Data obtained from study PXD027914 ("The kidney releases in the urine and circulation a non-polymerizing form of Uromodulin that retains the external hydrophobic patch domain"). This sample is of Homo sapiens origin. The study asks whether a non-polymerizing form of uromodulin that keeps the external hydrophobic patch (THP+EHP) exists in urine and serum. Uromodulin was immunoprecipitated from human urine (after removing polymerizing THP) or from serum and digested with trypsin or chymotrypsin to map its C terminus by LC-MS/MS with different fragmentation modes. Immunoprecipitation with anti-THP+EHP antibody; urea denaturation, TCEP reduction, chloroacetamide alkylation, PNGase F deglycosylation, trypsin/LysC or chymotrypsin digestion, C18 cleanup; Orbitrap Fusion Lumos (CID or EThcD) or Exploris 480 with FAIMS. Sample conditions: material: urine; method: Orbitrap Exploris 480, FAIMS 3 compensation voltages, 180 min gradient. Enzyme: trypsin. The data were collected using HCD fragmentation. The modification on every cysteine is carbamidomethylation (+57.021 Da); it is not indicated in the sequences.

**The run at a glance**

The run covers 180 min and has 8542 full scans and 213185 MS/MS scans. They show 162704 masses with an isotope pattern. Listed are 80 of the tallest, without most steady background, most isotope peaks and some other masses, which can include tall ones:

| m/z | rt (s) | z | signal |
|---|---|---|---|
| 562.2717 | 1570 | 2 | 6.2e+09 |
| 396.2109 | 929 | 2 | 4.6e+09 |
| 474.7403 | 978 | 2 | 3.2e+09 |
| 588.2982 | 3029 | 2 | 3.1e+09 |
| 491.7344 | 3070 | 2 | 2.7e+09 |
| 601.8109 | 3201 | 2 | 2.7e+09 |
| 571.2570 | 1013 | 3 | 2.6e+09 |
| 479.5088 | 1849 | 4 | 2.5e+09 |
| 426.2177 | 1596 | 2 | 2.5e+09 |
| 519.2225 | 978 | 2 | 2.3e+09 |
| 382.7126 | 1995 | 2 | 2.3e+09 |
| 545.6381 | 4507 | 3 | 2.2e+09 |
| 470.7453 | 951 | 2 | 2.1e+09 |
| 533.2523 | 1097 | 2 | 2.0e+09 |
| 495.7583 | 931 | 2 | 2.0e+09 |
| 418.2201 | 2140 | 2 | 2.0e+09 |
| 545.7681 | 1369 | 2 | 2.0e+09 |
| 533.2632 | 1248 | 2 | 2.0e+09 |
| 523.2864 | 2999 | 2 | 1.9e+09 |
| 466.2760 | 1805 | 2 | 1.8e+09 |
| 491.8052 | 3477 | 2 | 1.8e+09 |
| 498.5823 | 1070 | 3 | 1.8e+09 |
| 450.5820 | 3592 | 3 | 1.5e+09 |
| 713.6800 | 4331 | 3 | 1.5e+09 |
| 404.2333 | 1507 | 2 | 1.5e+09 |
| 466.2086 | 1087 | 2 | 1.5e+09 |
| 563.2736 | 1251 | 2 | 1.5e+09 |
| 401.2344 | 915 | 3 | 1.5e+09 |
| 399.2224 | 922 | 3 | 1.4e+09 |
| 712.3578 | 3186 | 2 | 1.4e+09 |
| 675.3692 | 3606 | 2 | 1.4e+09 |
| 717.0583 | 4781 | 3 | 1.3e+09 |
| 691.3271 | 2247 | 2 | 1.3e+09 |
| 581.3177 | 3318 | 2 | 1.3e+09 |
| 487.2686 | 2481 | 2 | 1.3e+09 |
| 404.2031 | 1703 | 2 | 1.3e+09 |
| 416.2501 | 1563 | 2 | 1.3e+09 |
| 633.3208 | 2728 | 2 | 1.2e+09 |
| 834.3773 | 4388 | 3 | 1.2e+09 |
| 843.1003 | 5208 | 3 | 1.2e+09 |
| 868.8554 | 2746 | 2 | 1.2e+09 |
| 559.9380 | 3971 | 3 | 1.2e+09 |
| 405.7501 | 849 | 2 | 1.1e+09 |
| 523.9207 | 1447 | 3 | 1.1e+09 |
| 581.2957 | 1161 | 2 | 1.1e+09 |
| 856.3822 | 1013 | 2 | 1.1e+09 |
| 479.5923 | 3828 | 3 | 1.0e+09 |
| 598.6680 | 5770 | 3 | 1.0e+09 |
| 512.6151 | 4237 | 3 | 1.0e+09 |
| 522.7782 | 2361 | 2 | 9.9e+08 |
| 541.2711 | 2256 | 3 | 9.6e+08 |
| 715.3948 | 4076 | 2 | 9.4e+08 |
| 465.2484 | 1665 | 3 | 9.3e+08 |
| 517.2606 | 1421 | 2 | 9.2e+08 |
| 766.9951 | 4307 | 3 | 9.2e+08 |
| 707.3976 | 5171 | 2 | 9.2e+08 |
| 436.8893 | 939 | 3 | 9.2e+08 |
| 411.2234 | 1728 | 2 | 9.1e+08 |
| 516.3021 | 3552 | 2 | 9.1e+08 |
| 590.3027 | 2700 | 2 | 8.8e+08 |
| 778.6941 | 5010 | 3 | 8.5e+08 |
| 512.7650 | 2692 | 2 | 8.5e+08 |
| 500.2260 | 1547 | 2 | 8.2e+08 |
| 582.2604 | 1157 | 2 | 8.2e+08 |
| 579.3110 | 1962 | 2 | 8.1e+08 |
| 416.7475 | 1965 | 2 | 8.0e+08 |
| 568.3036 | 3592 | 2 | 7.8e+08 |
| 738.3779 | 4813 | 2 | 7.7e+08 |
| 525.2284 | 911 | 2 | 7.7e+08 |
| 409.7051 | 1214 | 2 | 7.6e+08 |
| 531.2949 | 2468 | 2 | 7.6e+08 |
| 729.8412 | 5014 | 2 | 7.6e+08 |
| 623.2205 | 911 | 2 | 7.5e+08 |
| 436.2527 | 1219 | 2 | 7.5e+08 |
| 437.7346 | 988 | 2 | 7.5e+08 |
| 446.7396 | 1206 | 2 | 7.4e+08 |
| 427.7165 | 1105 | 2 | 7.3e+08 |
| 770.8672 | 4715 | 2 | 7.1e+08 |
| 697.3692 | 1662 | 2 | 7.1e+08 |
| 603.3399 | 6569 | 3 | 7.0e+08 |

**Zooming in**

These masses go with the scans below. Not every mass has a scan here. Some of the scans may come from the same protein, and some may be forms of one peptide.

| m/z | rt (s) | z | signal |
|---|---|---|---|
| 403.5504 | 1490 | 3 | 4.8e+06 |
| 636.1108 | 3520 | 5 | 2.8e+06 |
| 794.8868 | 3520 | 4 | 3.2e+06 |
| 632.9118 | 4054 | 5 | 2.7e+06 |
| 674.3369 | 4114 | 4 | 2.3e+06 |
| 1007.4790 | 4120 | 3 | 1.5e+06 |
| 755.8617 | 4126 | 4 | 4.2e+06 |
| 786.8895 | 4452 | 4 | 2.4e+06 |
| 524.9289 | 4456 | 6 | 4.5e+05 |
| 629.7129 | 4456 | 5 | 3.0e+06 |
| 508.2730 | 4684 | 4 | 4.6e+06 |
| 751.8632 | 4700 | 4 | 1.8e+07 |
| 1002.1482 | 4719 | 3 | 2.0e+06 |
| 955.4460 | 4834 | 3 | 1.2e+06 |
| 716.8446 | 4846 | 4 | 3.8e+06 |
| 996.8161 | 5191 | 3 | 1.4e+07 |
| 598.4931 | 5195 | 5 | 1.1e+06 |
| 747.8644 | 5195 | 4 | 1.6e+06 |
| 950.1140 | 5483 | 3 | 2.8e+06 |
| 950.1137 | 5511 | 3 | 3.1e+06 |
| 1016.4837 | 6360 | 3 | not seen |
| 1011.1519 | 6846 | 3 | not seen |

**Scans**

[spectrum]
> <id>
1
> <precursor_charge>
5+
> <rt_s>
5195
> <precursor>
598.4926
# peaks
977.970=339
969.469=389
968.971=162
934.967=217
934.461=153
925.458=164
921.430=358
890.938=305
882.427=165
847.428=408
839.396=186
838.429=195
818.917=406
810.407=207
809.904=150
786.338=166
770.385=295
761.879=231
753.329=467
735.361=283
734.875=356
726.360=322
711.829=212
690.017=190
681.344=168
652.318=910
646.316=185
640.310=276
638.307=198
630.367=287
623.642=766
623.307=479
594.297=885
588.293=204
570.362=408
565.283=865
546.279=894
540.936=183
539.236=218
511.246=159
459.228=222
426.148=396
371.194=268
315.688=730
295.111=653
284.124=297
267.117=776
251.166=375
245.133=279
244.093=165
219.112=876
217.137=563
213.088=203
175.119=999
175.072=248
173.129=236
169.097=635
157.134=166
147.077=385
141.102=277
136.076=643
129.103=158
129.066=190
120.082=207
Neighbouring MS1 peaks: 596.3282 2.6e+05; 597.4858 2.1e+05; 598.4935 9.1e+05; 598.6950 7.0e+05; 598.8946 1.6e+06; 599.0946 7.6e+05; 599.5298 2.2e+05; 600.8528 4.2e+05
ID: YMMIVDPAISSSGPAGSYRPYDEGLRR - 0.99
Source protein: Lysosomal alpha-glucosidase (GAA, P10253)
Assigned peaks: y1 (175.119) | y4^2+ (251.166) | y5 (630.367) | y5^2+ (315.688) | y12^2+ (734.875) | y13^2+ (770.385) | y14^2+ (818.917) | y14^3+ (546.279) | y15^2+ (847.428) | y15^3+ (565.283) | y16^2+ (890.938) | y16^3+ (594.297) | y17^2+ (934.461) | y17^3+ (623.307) | y18^2+ (977.970) | y18^3+ (652.318) | y19^3+ (690.017) | b2 (295.111) | b3 (426.148) | b4 (539.236) | b5 (638.307) | b6 (753.329) | b8 (921.430) | y12-NH3^2+ (726.360) | y13-NH3^2+ (761.879) | y14-H2O^2+ (809.904) | y14-NH3^2+ (810.407) | y15-H2O^2+ (838.429) | y16-NH3^2+ (882.427) | y17-H2O^2+ (925.458) | y18-H2O^2+ (968.971) | y18-NH3^2+ (969.469) | a2 (267.117) | int AG (129.066) | int PA-CO (141.102) | int SS-CO (147.077) | int PA (169.097) | int SS (175.072) | int DP (213.088) | int MI-CO (217.137) | int MI (245.133) | int DPA (284.124) | int MIVD (459.228) | immonium Y (136.076) | y17^3+ M+1 (623.642) | y17^2+ M+1 (934.967)

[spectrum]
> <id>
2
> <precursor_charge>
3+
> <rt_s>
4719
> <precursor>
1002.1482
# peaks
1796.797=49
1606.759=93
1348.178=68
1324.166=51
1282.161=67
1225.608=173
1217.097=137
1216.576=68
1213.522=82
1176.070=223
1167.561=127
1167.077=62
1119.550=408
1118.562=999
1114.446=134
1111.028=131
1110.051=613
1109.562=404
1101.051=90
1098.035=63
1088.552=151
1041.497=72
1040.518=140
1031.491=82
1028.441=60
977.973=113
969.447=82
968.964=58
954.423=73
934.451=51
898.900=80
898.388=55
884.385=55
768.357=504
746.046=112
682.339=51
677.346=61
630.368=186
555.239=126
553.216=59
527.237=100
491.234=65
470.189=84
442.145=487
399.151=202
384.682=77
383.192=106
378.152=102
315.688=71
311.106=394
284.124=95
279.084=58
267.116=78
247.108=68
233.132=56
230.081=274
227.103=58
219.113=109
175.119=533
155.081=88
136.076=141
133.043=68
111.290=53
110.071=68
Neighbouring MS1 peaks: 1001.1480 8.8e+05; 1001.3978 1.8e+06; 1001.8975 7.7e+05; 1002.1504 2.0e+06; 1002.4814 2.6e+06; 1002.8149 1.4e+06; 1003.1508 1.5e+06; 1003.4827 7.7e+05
Compared with scan 1, the neutral mass is about 16.00 Da heavier. Recurring here: scan 1's y1, y5, y5^2+, y17^2+ and y18^2+. Shifted by that mass: that scan's b2 to 311.106, b3 to 442.145.
ID: YM(ox)MIVDPAISSSGPAGSYRPYDEGLRR - 0.85 or YMM(ox)IVDPAISSSGPAGSYRPYDEGLRR - 0.05
Source protein: Lysosomal alpha-glucosidase (GAA, P10253)
Assigned peaks (first sequence): y1 (175.119) | y5 (630.368) | y5^2+ (315.688) | y17^2+ (934.451) | y18^2+ (977.973) | y21^2+ (1118.562) | y22^2+ (1176.070) | y23^2+ (1225.608) | y24^2+ (1282.161) | b2 (311.106) | b3 (442.145) | y18-H2O^2+ (968.964) | y21-H2O^2+ (1109.562) | y21-NH3^2+ (1110.051) | y22-H2O^2+ (1167.077) | y22-NH3^2+ (1167.561) | y23-NH3^2+ (1217.097) | b2-CH4SO (247.108) | b4-CH4SO (491.234) | int GP (155.081) | int M(ox)M (279.084) | int DPA (284.124) | int VDPA (383.192) | immonium Y (136.076)

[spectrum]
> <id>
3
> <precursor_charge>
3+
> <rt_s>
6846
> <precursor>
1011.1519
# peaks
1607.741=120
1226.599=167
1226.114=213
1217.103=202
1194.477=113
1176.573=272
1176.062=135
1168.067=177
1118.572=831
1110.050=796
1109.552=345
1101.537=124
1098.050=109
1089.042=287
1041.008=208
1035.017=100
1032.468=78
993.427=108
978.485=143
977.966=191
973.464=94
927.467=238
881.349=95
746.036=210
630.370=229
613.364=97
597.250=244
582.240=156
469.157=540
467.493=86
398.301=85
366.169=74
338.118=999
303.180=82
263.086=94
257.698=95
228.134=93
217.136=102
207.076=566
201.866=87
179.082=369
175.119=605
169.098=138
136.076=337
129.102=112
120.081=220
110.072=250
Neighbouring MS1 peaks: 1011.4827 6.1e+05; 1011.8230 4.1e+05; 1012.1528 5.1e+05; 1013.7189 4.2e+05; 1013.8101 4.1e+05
ID: (carb)-YMMIVDPAISSSGPAGSYRPYDEGLRR - 0.40 or anything else - 0.60
Source protein: Lysosomal alpha-glucosidase (GAA, P10253), if the peptide is right
Assigned peaks: y1 (175.119) | y5 (630.370) | y18^2+ (977.966) | y21^2+ (1118.572) | y22^2+ (1176.062) | b1 (207.076) | b2 (338.118) | b3 (469.157) | b4 (582.240) | y21-H2O^2+ (1109.552) | y21-NH3^2+ (1110.050) | y23-NH3^2+ (1217.103) | a1 (179.082) | int PA (169.098) | int MM (263.086) | immonium Y (136.076) | y22^2+ M+1 (1176.573)

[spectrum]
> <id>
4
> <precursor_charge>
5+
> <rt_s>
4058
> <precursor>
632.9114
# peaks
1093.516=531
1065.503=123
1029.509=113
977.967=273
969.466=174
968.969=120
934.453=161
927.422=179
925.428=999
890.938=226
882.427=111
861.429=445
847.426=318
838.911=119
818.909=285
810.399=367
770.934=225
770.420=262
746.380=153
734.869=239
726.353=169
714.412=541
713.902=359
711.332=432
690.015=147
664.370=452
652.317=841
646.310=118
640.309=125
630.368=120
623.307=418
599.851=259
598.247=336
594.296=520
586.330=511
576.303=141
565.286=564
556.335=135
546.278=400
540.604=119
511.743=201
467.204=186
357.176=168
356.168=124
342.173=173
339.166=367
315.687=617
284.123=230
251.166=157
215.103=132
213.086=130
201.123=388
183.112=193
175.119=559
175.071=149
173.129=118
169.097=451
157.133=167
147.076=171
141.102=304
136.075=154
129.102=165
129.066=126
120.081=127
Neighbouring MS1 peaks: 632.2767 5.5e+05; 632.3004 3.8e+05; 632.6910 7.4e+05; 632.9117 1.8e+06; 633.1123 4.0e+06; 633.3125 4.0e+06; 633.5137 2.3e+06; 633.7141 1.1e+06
Compared with scan 2, the neutral mass is about 156.10 Da heavier. The peaks in common include that scan's y1, y5, y5^2+, y17^2+ and y18^2+. Moved by the same mass: scan 2's b2 to 467.204 (b3 here), b3 to 598.247 (b4 here).
ID: RYM(ox)MIVDPAISSSGPAGSYRPYDEGLRR - 0.80 or RYMM(ox)IVDPAISSSGPAGSYRPYDEGLRR - 0.20
Source protein: Lysosomal alpha-glucosidase (GAA, P10253)
Assigned peaks (first sequence): y1 (175.119) | y4^2+ (251.166) | y5 (630.368) | y5^2+ (315.687) | y12^2+ (734.869) | y14^2+ (818.909) | y14^3+ (546.278) | y15^2+ (847.426) | y15^3+ (565.286) | y16^2+ (890.938) | y16^3+ (594.296) | y17^2+ (934.453) | y17^3+ (623.307) | y18^2+ (977.967) | y18^3+ (652.317) | y19^3+ (690.015) | b3 (467.204) | b4 (598.247) | b5 (711.332) | b5^2+ (356.168) | b6 (810.399) | b7 (925.428) | b8^2+ (511.743) | b9 (1093.516) | y12-NH3^2+ (726.353) | y15-NH3^2+ (838.911) | y16-NH3^2+ (882.427) | y18-H2O^2+ (968.969) | y18-NH3^2+ (969.466) | b7-CH4SO (861.429) | int AG (129.066) | int PA-CO (141.102) | int SS-CO (147.076) | int PA (169.097) | int IS-CO (173.129) | int SS (175.071) | int IS-H2O (183.112) | int IS (201.123) | int DP (213.086) | int VD (215.103) | int DPA (284.123) | immonium Y (136.075)

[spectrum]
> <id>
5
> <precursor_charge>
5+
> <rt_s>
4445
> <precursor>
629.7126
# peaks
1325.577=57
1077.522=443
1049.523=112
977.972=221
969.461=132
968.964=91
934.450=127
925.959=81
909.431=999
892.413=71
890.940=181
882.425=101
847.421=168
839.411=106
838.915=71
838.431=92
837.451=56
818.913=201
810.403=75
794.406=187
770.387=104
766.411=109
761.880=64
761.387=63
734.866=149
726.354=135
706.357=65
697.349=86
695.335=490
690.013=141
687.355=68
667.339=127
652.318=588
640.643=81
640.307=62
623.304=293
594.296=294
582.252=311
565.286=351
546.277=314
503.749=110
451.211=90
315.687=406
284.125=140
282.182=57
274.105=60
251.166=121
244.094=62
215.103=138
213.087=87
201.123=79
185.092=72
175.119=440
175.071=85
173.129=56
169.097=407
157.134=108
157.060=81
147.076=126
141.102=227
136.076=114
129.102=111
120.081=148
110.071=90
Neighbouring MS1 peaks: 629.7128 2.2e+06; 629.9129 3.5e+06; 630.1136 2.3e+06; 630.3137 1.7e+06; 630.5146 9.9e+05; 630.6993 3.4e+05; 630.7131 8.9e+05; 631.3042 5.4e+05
Compared with scan 1, this peptide measures about 156.10 Da heavier. Shared peaks include scan 1's y15^3+, y16^2+, y16^3+, y17^2+, y17^3+, y18^2+, y18^3+ and y19^3+. Moved by the same mass: scan 1's b2 to 451.211 (b3 here), b3 to 582.252 (b4 here), b4 to 695.335 (b5 here), b5 to 794.406 (b6 here), b6 to 909.431 (b7 here).
ID: RYMMIVDPAISSSGPAGSYRPYDEGLRR - 0.99
Source protein: Lysosomal alpha-glucosidase (GAA, P10253)
Assigned peaks: y1 (175.119) | y4^2+ (251.166) | y5^2+ (315.687) | y11^2+ (706.357) | y12^2+ (734.866) | y13^2+ (770.387) | y14^2+ (818.913) | y14^3+ (546.277) | y15^2+ (847.421) | y15^3+ (565.286) | y16^2+ (890.940) | y16^3+ (594.296) | y17^2+ (934.450) | y17^3+ (623.304) | y18^2+ (977.972) | y18^3+ (652.318) | y19^3+ (690.013) | b3 (451.211) | b4 (582.252) | b5 (695.335) | b6 (794.406) | b7 (909.431) | b8^2+ (503.749) | b9 (1077.522) | b13^2+ (726.354) | b16^2+ (838.915) | y11-H2O^2+ (697.349) | y13-H2O^2+ (761.387) | y13-NH3^2+ (761.880) | y14-NH3^2+ (810.403) | y16-NH3^2+ (882.425) | y18-H2O^2+ (968.964) | y18-NH3^2+ (969.461) | b7-NH3 (892.413) | a5 (667.339) | a6 (766.411) | a9 (1049.523) | int PA-CO (141.102) | int SS-CO (147.076) | int SS-H2O (157.060) | int PA (169.097) | int IS-CO (173.129) | int SS (175.071) | int DP-CO (185.092) | int IS (201.123) | int DP (213.087) | int VD (215.103) | int PAI (282.182) | int DPA (284.125) | immonium Y (136.076) | b16^2+ M+1 (839.411)

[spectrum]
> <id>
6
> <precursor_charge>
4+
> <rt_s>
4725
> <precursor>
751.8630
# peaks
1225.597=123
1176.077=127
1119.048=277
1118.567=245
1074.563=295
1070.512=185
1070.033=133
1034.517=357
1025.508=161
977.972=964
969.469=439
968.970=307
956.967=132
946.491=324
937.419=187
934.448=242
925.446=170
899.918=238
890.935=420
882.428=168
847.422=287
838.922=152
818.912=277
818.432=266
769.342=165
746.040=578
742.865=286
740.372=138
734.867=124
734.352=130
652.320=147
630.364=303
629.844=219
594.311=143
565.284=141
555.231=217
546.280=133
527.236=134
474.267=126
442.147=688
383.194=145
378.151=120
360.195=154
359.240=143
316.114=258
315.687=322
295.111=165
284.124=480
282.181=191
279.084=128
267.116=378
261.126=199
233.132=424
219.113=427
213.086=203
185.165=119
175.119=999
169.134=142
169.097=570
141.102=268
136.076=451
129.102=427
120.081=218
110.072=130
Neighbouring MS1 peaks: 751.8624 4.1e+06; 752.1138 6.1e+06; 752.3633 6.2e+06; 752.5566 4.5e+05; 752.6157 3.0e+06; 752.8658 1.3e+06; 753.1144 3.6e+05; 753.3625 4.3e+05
The same neutral mass as scan 2, at another charge and at about the same time. A modification may sit on another residue here, which would move the fragments between the two sites. Recurring here: scan 2's y1, y5, y5^2+, y17^2+, y18^2+, y21^2+, y22^2+ and y23^2+.
ID: YMM(ox)IVDPAISSSGPAGSYRPYDEGLRR - 0.95
Source protein: Lysosomal alpha-glucosidase (GAA, P10253)
Assigned peaks: y1 (175.119) | y5 (630.364) | y5^2+ (315.687) | y12^2+ (734.867) | y14^2+ (818.912) | y14^3+ (546.280) | y15^2+ (847.422) | y15^3+ (565.284) | y16^2+ (890.935) | y17^2+ (934.448) | y18^2+ (977.972) | y18^3+ (652.320) | y19^2+ (1034.517) | y20^2+ (1070.033) | y21^2+ (1118.567) | y21^3+ (746.040) | y22^2+ (1176.077) | y23^2+ (1225.597) | b2 (295.111) | b3 (442.147) | b4 (555.231) | b8 (937.419) | y15-NH3^2+ (838.922) | y16-NH3^2+ (882.428) | y17-H2O^2+ (925.446) | y18-H2O^2+ (968.970) | y18-NH3^2+ (969.469) | y19-H2O^2+ (1025.508) | b3-CH4SO (378.151) | a2 (267.116) | a4 (527.236) | int PA-CO (141.102) | int PA (169.097) | int DP (213.086) | int M(ox)I-CO (233.132) | int M(ox)I (261.126) | int MM(ox) (279.084) | int PAI (282.181) | int DPA (284.124) | int M(ox)IV (360.195) | int VDPA (383.194) | immonium Y (136.076)

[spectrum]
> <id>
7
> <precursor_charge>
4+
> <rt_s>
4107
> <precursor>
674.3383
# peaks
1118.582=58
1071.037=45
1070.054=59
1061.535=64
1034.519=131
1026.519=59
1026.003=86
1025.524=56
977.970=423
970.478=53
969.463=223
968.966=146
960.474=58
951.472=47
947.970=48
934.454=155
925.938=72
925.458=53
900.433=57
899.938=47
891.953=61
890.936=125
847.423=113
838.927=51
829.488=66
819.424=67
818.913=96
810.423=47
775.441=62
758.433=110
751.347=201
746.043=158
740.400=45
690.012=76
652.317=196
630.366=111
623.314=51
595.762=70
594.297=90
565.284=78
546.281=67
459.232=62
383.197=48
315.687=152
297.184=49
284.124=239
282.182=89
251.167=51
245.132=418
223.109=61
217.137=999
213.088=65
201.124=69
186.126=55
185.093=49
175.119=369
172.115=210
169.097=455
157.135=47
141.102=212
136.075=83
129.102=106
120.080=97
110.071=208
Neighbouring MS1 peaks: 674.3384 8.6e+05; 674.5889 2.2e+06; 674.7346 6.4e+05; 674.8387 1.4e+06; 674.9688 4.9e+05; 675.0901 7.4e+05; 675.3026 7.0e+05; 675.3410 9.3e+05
Against scan 1, the neutral mass is about 294.10 Da lighter. Recurring here: scan 1's y15^2+, y15^3+, y16^2+, y16^3+, y17^2+, y18^2+, y18^3+ and y19^3+. Shifted by that mass: that scan's b4 to 245.132 (b2 here), b6 to 459.232 (b4 here).
ID: MIVDPAISSSGPAGSYRPYDEGLRR - 0.90
Source protein: Lysosomal alpha-glucosidase (GAA, P10253)
Assigned peaks: y1 (175.119) | y4^2+ (251.167) | y5 (630.366) | y5^2+ (315.687) | y14^2+ (818.913) | y14^3+ (546.281) | y15^2+ (847.423) | y15^3+ (565.284) | y16^2+ (890.936) | y16^3+ (594.297) | y17^2+ (934.454) | y18^2+ (977.970) | y18^3+ (652.317) | y19^2+ (1034.519) | y19^3+ (690.012) | y21^3+ (746.043) | b2 (245.132) | b4 (459.232) | b7 (740.400) | y17-H2O^2+ (925.458) | y17-NH3^2+ (925.938) | y18-H2O^2+ (968.966) | y18-NH3^2+ (969.463) | y19-NH3^2+ (1026.003) | a2 (217.137) | int PA-CO (141.102) | int PA (169.097) | int DP-CO (185.093) | int IS (201.124) | int DP (213.088) | int PAI (282.182) | int DPA (284.124) | immonium Y (136.075)

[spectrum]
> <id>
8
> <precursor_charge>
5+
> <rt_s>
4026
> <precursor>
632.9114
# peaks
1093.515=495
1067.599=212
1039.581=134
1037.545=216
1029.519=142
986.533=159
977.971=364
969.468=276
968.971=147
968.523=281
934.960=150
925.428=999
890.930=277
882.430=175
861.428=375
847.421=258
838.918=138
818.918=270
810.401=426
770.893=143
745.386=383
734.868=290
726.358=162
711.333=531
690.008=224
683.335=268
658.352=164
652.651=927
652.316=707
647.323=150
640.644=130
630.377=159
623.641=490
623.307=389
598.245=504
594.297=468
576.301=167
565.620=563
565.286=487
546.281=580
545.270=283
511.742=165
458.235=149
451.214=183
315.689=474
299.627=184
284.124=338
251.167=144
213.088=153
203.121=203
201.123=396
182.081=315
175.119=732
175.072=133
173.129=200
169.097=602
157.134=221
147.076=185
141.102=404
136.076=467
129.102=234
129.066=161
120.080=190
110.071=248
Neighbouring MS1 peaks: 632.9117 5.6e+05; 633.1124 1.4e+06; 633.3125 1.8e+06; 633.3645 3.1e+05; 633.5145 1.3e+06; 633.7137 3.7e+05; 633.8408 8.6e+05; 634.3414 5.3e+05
Relative to scan 5, the neutral mass is about 15.99 Da heavier. Recurring here: that scan's y15^2+, y15^3+, y16^2+, y16^3+, y17^3+, y18^2+, y18^3+ and y19^3+. Moved by the same mass, divided by the ion's charge: scan 5's b4 to 598.245, b5 to 711.333, b6 to 810.401, b7 to 925.428, b8^2+ to 511.742.
ID: RYMM(ox)IVDPAISSSGPAGSYRPYDEGLRR - 0.85 or RYM(ox)MIVDPAISSSGPAGSYRPYDEGLRR - 0.10
Source protein: Lysosomal alpha-glucosidase (GAA, P10253)
Assigned peaks (first sequence): y1 (175.119) | y4^2+ (251.167) | y5 (630.377) | y5^2+ (315.689) | y6 (745.386) | y12^2+ (734.868) | y14^2+ (818.918) | y14^3+ (546.281) | y15^2+ (847.421) | y15^3+ (565.286) | y16^2+ (890.930) | y16^3+ (594.297) | y17^3+ (623.307) | y18^2+ (977.971) | y18^3+ (652.316) | y19^3+ (690.008) | b3 (451.214) | b4 (598.245) | b4^2+ (299.627) | b5 (711.333) | b6 (810.401) | b7 (925.428) | b8^2+ (511.742) | b9 (1093.515) | b11^2+ (647.323) | y12-NH3^2+ (726.358) | y15-NH3^2+ (838.918) | y16-NH3^2+ (882.430) | y18-H2O^2+ (968.971) | y18-NH3^2+ (969.468) | b7-CH4SO (861.428) | b9-CH4SO (1029.519) | a5 (683.335) | int AG (129.066) | int PA-CO (141.102) | int SS-CO (147.076) | int PA (169.097) | int IS-CO (173.129) | int SS (175.072) | int IS (201.123) | int DP (213.088) | int DPA (284.124) | immonium Y (136.076) | y15^3+ M+1 (565.620) | y17^3+ M+1 (623.641) | y18^3+ M+1 (652.651)

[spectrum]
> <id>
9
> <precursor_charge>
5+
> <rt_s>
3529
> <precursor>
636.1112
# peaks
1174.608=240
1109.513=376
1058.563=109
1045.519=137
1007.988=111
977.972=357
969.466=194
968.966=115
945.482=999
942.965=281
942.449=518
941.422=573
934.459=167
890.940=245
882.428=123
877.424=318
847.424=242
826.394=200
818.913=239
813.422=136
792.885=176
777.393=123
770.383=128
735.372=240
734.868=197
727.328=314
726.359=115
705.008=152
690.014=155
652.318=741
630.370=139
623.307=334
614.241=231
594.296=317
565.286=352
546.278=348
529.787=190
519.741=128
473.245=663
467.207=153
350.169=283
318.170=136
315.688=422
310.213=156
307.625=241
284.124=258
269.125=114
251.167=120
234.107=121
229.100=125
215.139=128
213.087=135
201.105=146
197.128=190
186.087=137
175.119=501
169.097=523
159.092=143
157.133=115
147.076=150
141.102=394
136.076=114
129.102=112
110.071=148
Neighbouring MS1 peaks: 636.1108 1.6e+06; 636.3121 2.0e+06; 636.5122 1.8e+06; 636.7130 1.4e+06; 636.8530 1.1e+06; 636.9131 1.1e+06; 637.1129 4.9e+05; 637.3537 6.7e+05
Compared with scan 8, this peptide measures about 16.00 Da heavier. The peaks in common include scan 8's y15^2+, y15^3+, y16^2+, y16^3+, y17^3+, y18^2+, y18^3+ and y19^3+. Moved by the same mass, divided by the ion's charge: that scan's b3 to 467.207, b4 to 614.241, b4^2+ to 307.625, b5 to 727.328, b6 to 826.394.
ID: RYM(ox)M(ox)IVDPAISSSGPAGSYRPYDEGLRR - 0.99
Source protein: Lysosomal alpha-glucosidase (GAA, P10253)
Assigned peaks: y1 (175.119) | y4^2+ (251.167) | y5 (630.370) | y5^2+ (315.688) | y12^2+ (734.868) | y13^2+ (770.383) | y14^2+ (818.913) | y14^3+ (546.278) | y15^2+ (847.424) | y15^3+ (565.286) | y16^2+ (890.940) | y16^3+ (594.296) | y17^2+ (934.459) | y17^3+ (623.307) | y18^2+ (977.972) | y18^3+ (652.318) | y19^3+ (690.014) | b3 (467.207) | b3^2+ (234.107) | b4 (614.241) | b4^2+ (307.625) | b5 (727.328) | b6 (826.394) | b7 (941.422) | b8^2+ (519.741) | b9 (1109.513) | y12-NH3^2+ (726.359) | y16-NH3^2+ (882.428) | y18-H2O^2+ (968.966) | y18-NH3^2+ (969.466) | b7-CH4SO (877.424) | b9-CH4SO (1045.519) | int PA-CO (141.102) | int PA (169.097) | int DP (213.087) | int DPA (284.124) | immonium Y (136.076) | y12^2+ M+1 (735.372)

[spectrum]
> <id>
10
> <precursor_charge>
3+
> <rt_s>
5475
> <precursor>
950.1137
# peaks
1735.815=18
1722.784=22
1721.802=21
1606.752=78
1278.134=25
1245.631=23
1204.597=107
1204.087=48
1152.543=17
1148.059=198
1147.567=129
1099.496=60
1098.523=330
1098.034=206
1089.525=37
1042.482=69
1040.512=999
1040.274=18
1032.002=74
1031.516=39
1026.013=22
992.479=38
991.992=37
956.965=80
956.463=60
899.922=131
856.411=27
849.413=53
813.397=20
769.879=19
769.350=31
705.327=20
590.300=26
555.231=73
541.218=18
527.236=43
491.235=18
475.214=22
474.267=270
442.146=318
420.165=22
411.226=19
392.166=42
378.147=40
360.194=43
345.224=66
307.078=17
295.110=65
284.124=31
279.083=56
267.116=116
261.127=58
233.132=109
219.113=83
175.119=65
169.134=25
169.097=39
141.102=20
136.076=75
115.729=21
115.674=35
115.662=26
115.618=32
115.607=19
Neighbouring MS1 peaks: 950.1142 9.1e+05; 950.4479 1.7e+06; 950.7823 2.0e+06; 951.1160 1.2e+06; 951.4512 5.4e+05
Relative to scan 2, this peptide measures about 156.10 Da lighter. Shared peaks include that scan's b3 and y1. Shifted by that mass, divided by the ion's charge: scan 2's y5 to 474.267 (y4 here), y17^2+ to 856.411 (y16^2+ here), y18^2+ to 899.922 (y17^2+ here), y21^2+ to 1040.512 (y20^2+ here), y22^2+ to 1098.034 (y21^2+ here).
ID: YMM(ox)IVDPAISSSGPAGSYRPYDEGLR - 0.95
Source protein: Lysosomal alpha-glucosidase (GAA, P10253)
Assigned peaks: y1 (175.119) | y3 (345.224) | y4 (474.267) | y7 (849.413) | y16^2+ (856.411) | y17^2+ (899.922) | y18^2+ (956.463) | y19^2+ (991.992) | y20^2+ (1040.512) | y21^2+ (1098.034) | y22^2+ (1147.567) | y23^2+ (1204.087) | b2 (295.110) | b3 (442.146) | b4 (555.231) | y15-H2O (1606.752) | y20-H2O^2+ (1031.516) | y20-NH3^2+ (1032.002) | y21-NH3^2+ (1089.525) | b3-CH4SO (378.147) | b4-CH4SO (491.235) | b5-CH4SO (590.300) | b6-CH4SO (705.327) | a2 (267.116) | a4 (527.236) | int PA-CO (141.102) | int PA (169.097) | int M(ox)I-CO (233.132) | int M(ox)I (261.127) | int MM(ox) (279.083) | int DPA (284.124) | int M(ox)IV (360.194) | int MM(ox)I (392.166) | immonium Y (136.076) | y18^2+ M+1 (956.965) | y22^2+ M+1 (1148.059) | y23^2+ M+1 (1204.597)

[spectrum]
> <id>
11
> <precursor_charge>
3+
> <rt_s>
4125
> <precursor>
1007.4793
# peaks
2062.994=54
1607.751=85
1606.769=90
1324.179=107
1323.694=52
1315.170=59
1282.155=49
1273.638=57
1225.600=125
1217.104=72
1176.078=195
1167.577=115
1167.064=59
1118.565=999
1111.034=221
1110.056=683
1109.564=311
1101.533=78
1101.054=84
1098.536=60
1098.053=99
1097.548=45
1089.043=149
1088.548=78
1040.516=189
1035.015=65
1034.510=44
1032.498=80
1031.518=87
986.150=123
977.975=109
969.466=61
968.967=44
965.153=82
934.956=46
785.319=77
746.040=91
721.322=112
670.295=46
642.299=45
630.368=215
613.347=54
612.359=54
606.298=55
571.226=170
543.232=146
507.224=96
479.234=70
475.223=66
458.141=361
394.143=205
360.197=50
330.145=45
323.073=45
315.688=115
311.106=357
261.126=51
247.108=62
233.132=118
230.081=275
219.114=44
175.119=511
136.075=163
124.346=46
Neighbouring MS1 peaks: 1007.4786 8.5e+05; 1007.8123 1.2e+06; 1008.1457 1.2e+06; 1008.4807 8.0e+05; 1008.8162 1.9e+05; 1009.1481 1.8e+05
Relative to scan 6, this peptide measures about 15.99 Da heavier. Shared peaks include that scan's y1, y5, y5^2+, y18^2+, y19^2+, y21^2+, y22^2+ and y23^2+. Moved by the same mass: that scan's b2 to 311.106, b3 to 458.141, b4 to 571.226.
ID: YM(ox)M(ox)IVDPAISSSGPAGSYRPYDEGLRR - 0.90
Source protein: Lysosomal alpha-glucosidase (GAA, P10253)
Assigned peaks: y1 (175.119) | y5 (630.368) | y5^2+ (315.688) | y18^2+ (977.975) | y19^2+ (1034.510) | y21^2+ (1118.565) | y22^2+ (1176.078) | y23^2+ (1225.600) | y24^2+ (1282.155) | b2 (311.106) | b3 (458.141) | b4 (571.226) | b5 (670.295) | b6 (785.319) | y5-H2O (612.359) | y5-NH3 (613.347) | y18-H2O^2+ (968.967) | y18-NH3^2+ (969.466) | y21-H2O^2+ (1109.564) | y21-NH3^2+ (1110.056) | y22-H2O^2+ (1167.064) | y23-NH3^2+ (1217.104) | y24-NH3^2+ (1273.638) | b2-CH4SO (247.108) | b3-CH4SO (394.143) | b4-CH4SO (507.224) | b5-CH4SO (606.298) | b6-CH4SO (721.322) | a4 (543.232) | a5 (642.299) | prec-CH4SO^3+ (986.150) | int M(ox)I-CO (233.132) | int M(ox)I (261.126) | int M(ox)IV (360.197) | int M(ox)IVD (475.223) | immonium Y (136.075) | y19^2+ M+1 (1035.015)

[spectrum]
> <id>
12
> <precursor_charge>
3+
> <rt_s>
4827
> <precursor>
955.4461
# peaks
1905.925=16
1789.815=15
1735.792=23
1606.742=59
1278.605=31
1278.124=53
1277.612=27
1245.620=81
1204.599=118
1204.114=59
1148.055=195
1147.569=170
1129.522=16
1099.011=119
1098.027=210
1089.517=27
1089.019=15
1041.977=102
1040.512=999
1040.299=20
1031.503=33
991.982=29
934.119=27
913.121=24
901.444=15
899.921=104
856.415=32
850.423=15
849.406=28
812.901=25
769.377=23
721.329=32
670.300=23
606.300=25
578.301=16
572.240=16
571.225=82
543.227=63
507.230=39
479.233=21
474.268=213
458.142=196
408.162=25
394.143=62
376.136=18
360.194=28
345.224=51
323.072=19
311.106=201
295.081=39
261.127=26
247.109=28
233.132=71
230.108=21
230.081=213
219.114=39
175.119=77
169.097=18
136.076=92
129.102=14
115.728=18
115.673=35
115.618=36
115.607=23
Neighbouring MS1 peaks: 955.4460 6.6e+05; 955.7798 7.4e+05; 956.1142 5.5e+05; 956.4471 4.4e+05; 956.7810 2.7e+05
Against scan 10, this peptide measures about 16.00 Da heavier. Recurring here: that scan's y7, y16^2+, y17^2+, y19^2+, y20^2+, y21^2+, y22^2+ and y23^2+. Moved by the same mass: that scan's b2 to 311.106, b3 to 458.142, b4 to 571.225.
ID: YM(ox)M(ox)IVDPAISSSGPAGSYRPYDEGLR - 0.99
Source protein: Lysosomal alpha-glucosidase (GAA, P10253)
Assigned peaks: y1 (175.119) | y3 (345.224) | y4 (474.268) | y7 (849.406) | y14^2+ (769.377) | y15^2+ (812.901) | y16^2+ (856.415) | y17^2+ (899.921) | y19^2+ (991.982) | y20^2+ (1040.512) | y21^2+ (1098.027) | y22^2+ (1147.569) | y23^2+ (1204.114) | y24^2+ (1277.612) | b2 (311.106) | b3 (458.142) | b4 (571.225) | b5 (670.300) | y15-H2O (1606.742) | y20-H2O^2+ (1031.503) | y21-H2O^2+ (1089.019) | y21-NH3^2+ (1089.517) | y24-CH4SO^2+ (1245.620) | b2-CH4SO (247.109) | b3-CH4SO (394.143) | b4-CH4SO (507.230) | b5-CH4SO (606.300) | b21-H2O^2+ (1129.522) | a4 (543.227) | prec-CH4SO^3+ (934.119) | int PA (169.097) | int M(ox)I-CO (233.132) | int M(ox)I (261.127) | int M(ox)M(ox) (295.081) | int M(ox)IV (360.194) | int M(ox)M(ox)I (408.162) | immonium Y (136.076) | y24^2+ M+1 (1278.124)

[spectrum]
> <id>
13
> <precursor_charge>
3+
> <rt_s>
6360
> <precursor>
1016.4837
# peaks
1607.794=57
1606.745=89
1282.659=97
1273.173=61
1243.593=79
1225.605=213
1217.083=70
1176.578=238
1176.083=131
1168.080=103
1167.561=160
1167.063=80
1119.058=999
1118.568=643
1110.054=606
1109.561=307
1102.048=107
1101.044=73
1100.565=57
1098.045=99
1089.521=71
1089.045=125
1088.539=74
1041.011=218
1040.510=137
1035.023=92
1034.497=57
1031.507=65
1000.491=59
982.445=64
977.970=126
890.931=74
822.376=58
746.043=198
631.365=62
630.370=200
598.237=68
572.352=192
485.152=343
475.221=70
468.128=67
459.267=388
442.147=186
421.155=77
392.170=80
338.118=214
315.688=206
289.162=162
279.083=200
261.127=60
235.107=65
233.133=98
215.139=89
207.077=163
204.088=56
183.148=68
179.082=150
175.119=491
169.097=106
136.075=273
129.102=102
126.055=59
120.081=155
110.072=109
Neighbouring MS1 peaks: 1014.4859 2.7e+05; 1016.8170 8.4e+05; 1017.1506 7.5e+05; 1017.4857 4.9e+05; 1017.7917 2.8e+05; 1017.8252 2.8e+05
ID: (carb)-YMM(ox)IVDPAISSSGPAGSYRPYDEGLRR - 0.40 or anything else - 0.60
Source protein: Lysosomal alpha-glucosidase (GAA, P10253), if the peptide is right
Assigned peaks: y1 (175.119) | y5 (630.370) | y5^2+ (315.688) | y16^2+ (890.931) | y18^2+ (977.970) | y21^2+ (1118.568) | y22^2+ (1176.083) | y23^2+ (1225.605) | b1 (207.077) | b2 (338.118) | b3 (485.152) | b4 (598.237) | y21-H2O^2+ (1109.561) | y21-NH3^2+ (1110.054) | y22-H2O^2+ (1167.063) | y22-NH3^2+ (1167.561) | y23-NH3^2+ (1217.083) | b3-CH4SO (421.155) | a1 (179.082) | int PA (169.097) | int M(ox)I-CO (233.133) | int M(ox)I (261.127) | int MM(ox) (279.083) | int MM(ox)I (392.170) | int M(ox)IVD (475.221) | immonium Y (136.075) | y22^2+ M+1 (1176.578)

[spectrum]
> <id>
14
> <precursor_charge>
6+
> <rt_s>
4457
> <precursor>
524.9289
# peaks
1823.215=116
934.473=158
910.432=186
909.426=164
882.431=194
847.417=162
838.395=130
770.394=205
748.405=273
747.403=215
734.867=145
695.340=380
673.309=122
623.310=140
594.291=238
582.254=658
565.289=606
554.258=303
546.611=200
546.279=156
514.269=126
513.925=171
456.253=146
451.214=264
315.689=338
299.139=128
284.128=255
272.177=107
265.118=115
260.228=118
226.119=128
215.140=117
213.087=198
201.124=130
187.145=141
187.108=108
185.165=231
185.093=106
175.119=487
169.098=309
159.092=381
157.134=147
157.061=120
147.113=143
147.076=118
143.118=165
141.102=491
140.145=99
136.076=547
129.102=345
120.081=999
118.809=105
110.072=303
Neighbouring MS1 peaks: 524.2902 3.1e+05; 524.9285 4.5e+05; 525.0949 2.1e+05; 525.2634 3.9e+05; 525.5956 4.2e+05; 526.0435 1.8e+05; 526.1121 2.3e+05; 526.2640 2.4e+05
The same neutral mass as scan 5, at another charge and at about the same time. Recurring here: scan 5's y5^2+, y12^2+, y13^2+, y14^3+, y15^2+, y15^3+, y16^3+ and y17^3+.
ID: RYMMIVDPAISSSGPAGSYRPYDEGLRR - 0.90
Source protein: Lysosomal alpha-glucosidase (GAA, P10253)
Assigned peaks: y1 (175.119) | y5^2+ (315.689) | y12^2+ (734.867) | y13^2+ (770.394) | y13^3+ (513.925) | y14^3+ (546.279) | y15^2+ (847.417) | y15^3+ (565.289) | y16^3+ (594.291) | y17^2+ (934.473) | y17^3+ (623.310) | b3 (451.214) | b4 (582.254) | b5 (695.340) | b7 (909.426) | y16-NH3^2+ (882.431) | a4 (554.258) | int PA-CO (141.102) | int PA (169.098) | int DP-CO (185.093) | int IS (201.124) | int DP (213.087) | int GPA (226.119) | immonium Y (136.076) | y14^3+ M+1 (546.611) | b7 M+1 (910.432)

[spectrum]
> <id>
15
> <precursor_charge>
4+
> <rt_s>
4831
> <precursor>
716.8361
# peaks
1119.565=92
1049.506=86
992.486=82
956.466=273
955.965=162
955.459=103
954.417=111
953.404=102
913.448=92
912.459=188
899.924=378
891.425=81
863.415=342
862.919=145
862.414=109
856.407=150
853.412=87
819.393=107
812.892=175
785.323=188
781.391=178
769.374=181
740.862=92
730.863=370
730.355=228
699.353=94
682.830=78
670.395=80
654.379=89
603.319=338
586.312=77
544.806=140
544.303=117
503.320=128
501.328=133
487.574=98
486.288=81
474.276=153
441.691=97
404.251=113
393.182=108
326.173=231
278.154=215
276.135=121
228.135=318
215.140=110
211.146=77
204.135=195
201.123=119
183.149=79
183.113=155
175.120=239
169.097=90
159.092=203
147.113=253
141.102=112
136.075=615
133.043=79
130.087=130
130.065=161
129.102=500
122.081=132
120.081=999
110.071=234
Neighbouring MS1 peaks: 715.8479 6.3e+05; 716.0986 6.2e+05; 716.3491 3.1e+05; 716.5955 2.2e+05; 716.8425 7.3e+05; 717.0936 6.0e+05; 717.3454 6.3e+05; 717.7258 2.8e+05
The same neutral mass as scan 12, at another charge and at about the same time. Shared peaks include that scan's y1, y14^2+, y15^2+, y16^2+ and y17^2+.
ID: YM(ox)M(ox)IVDPAISSSGPAGSYRPYDEGLR - 0.90
Source protein: Lysosomal alpha-glucosidase (GAA, P10253)
Assigned peaks: y1 (175.120) | y13^2+ (740.862) | y14^2+ (769.374) | y15^2+ (812.892) | y16^2+ (856.407) | y17^2+ (899.924) | y18^2+ (956.466) | b6 (785.323) | b8 (953.404) | immonium Y (136.075)

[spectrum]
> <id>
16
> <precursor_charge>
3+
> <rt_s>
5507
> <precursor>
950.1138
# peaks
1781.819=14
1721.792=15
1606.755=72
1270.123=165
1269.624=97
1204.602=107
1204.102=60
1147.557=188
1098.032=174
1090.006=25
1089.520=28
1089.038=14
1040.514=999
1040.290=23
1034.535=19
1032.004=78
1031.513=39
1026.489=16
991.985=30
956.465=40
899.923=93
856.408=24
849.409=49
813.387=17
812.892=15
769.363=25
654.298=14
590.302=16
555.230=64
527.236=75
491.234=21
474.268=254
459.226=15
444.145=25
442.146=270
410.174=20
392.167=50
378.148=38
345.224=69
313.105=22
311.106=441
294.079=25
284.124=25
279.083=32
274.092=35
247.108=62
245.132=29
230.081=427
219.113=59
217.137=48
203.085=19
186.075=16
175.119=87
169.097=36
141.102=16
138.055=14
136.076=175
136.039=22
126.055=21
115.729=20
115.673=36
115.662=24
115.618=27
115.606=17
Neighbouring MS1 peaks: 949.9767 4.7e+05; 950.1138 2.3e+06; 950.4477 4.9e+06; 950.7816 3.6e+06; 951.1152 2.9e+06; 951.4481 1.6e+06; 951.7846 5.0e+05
Same precursor as scan 10. A modification may sit on another residue here, which would move the fragments between the two sites. The peaks in common include scan 10's y16^2+, y17^2+, y18^2+, y19^2+, y20^2+, y21^2+, y22^2+ and y23^2+.
ID: YM(ox)MIVDPAISSSGPAGSYRPYDEGLR - 0.99
Source protein: Lysosomal alpha-glucosidase (GAA, P10253)
Assigned peaks: y1 (175.119) | y3 (345.224) | y4 (474.268) | y7 (849.409) | y15^2+ (812.892) | y16^2+ (856.408) | y17^2+ (899.923) | y18^2+ (956.465) | y19^2+ (991.985) | y20^2+ (1040.514) | y21^2+ (1098.032) | y22^2+ (1147.557) | y23^2+ (1204.102) | y24^2+ (1269.624) | b2 (311.106) | b3 (442.146) | b4 (555.230) | b5 (654.298) | y15-H2O (1606.755) | y17-NH3 (1781.819) | y20-H2O^2+ (1031.513) | y20-NH3^2+ (1032.004) | y21-NH3^2+ (1089.520) | b2-CH4SO (247.108) | b3-CH4SO (378.148) | b4-CH4SO (491.234) | b5-CH4SO (590.302) | a4 (527.236) | int PA-CO (141.102) | int PA (169.097) | int MI-CO (217.137) | int MI (245.132) | int M(ox)M (279.083) | int DPA (284.124) | int M(ox)MI (392.167) | int MIVD (459.226) | immonium Y (136.076) | y15^2+ M+1 (813.387) | y23^2+ M+1 (1204.602) | y24^2+ M+1 (1270.123)

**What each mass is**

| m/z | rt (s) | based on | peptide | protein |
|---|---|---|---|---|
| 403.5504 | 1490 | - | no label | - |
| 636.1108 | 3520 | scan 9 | RYM(ox)M(ox)IVDPAISSSGPAGSYRPYDEGLRR | GAA |
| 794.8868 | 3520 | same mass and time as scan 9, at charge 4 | RYM(ox)M(ox)IVDPAISSSGPAGSYRPYDEGLRR | GAA |
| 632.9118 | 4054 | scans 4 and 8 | RYMM(ox)IVDPAISSSGPAGSYRPYDEGLRR (site uncertain) | GAA |
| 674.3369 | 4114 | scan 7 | MIVDPAISSSGPAGSYRPYDEGLRR | GAA |
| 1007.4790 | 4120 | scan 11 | YM(ox)M(ox)IVDPAISSSGPAGSYRPYDEGLRR | GAA |
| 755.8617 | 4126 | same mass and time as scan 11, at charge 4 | YM(ox)M(ox)IVDPAISSSGPAGSYRPYDEGLRR | GAA |
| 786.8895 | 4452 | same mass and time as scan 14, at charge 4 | RYMMIVDPAISSSGPAGSYRPYDEGLRR | GAA |
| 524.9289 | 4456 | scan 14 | RYMMIVDPAISSSGPAGSYRPYDEGLRR | GAA |
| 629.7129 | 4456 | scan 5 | RYMMIVDPAISSSGPAGSYRPYDEGLRR | GAA |
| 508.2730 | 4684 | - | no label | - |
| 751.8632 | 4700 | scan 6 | YMM(ox)IVDPAISSSGPAGSYRPYDEGLRR | GAA |
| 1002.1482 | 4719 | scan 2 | YM(ox)MIVDPAISSSGPAGSYRPYDEGLRR (site uncertain) | GAA |
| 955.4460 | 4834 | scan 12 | YM(ox)M(ox)IVDPAISSSGPAGSYRPYDEGLR | GAA |
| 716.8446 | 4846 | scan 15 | YM(ox)M(ox)IVDPAISSSGPAGSYRPYDEGLR | GAA |
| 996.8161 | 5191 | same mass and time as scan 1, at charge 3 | YMMIVDPAISSSGPAGSYRPYDEGLRR | GAA |
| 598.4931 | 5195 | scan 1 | YMMIVDPAISSSGPAGSYRPYDEGLRR | GAA |
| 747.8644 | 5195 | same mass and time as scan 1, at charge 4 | YMMIVDPAISSSGPAGSYRPYDEGLRR | GAA |
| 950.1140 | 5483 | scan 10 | YMM(ox)IVDPAISSSGPAGSYRPYDEGLR | GAA |
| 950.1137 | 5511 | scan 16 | YM(ox)MIVDPAISSSGPAGSYRPYDEGLR | GAA |
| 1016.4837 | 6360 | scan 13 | (carb)-YMM(ox)IVDPAISSSGPAGSYRPYDEGLRR (only a guess) | GAA, if the peptide is right |
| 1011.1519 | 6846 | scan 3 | (carb)-YMMIVDPAISSSGPAGSYRPYDEGLRR (only a guess) | GAA, if the peptide is right |

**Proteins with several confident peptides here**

- Scans 1, 2, 4, 5, 6, 7, 8, 9, 10, 11, 12, 14, 15 and 16: 4 peptides of Lysosomal alpha-glucosidase (GAA, P10253). These scans cover residues 437-464 of its 952 residues. Scans 3 and 13 may belong here too.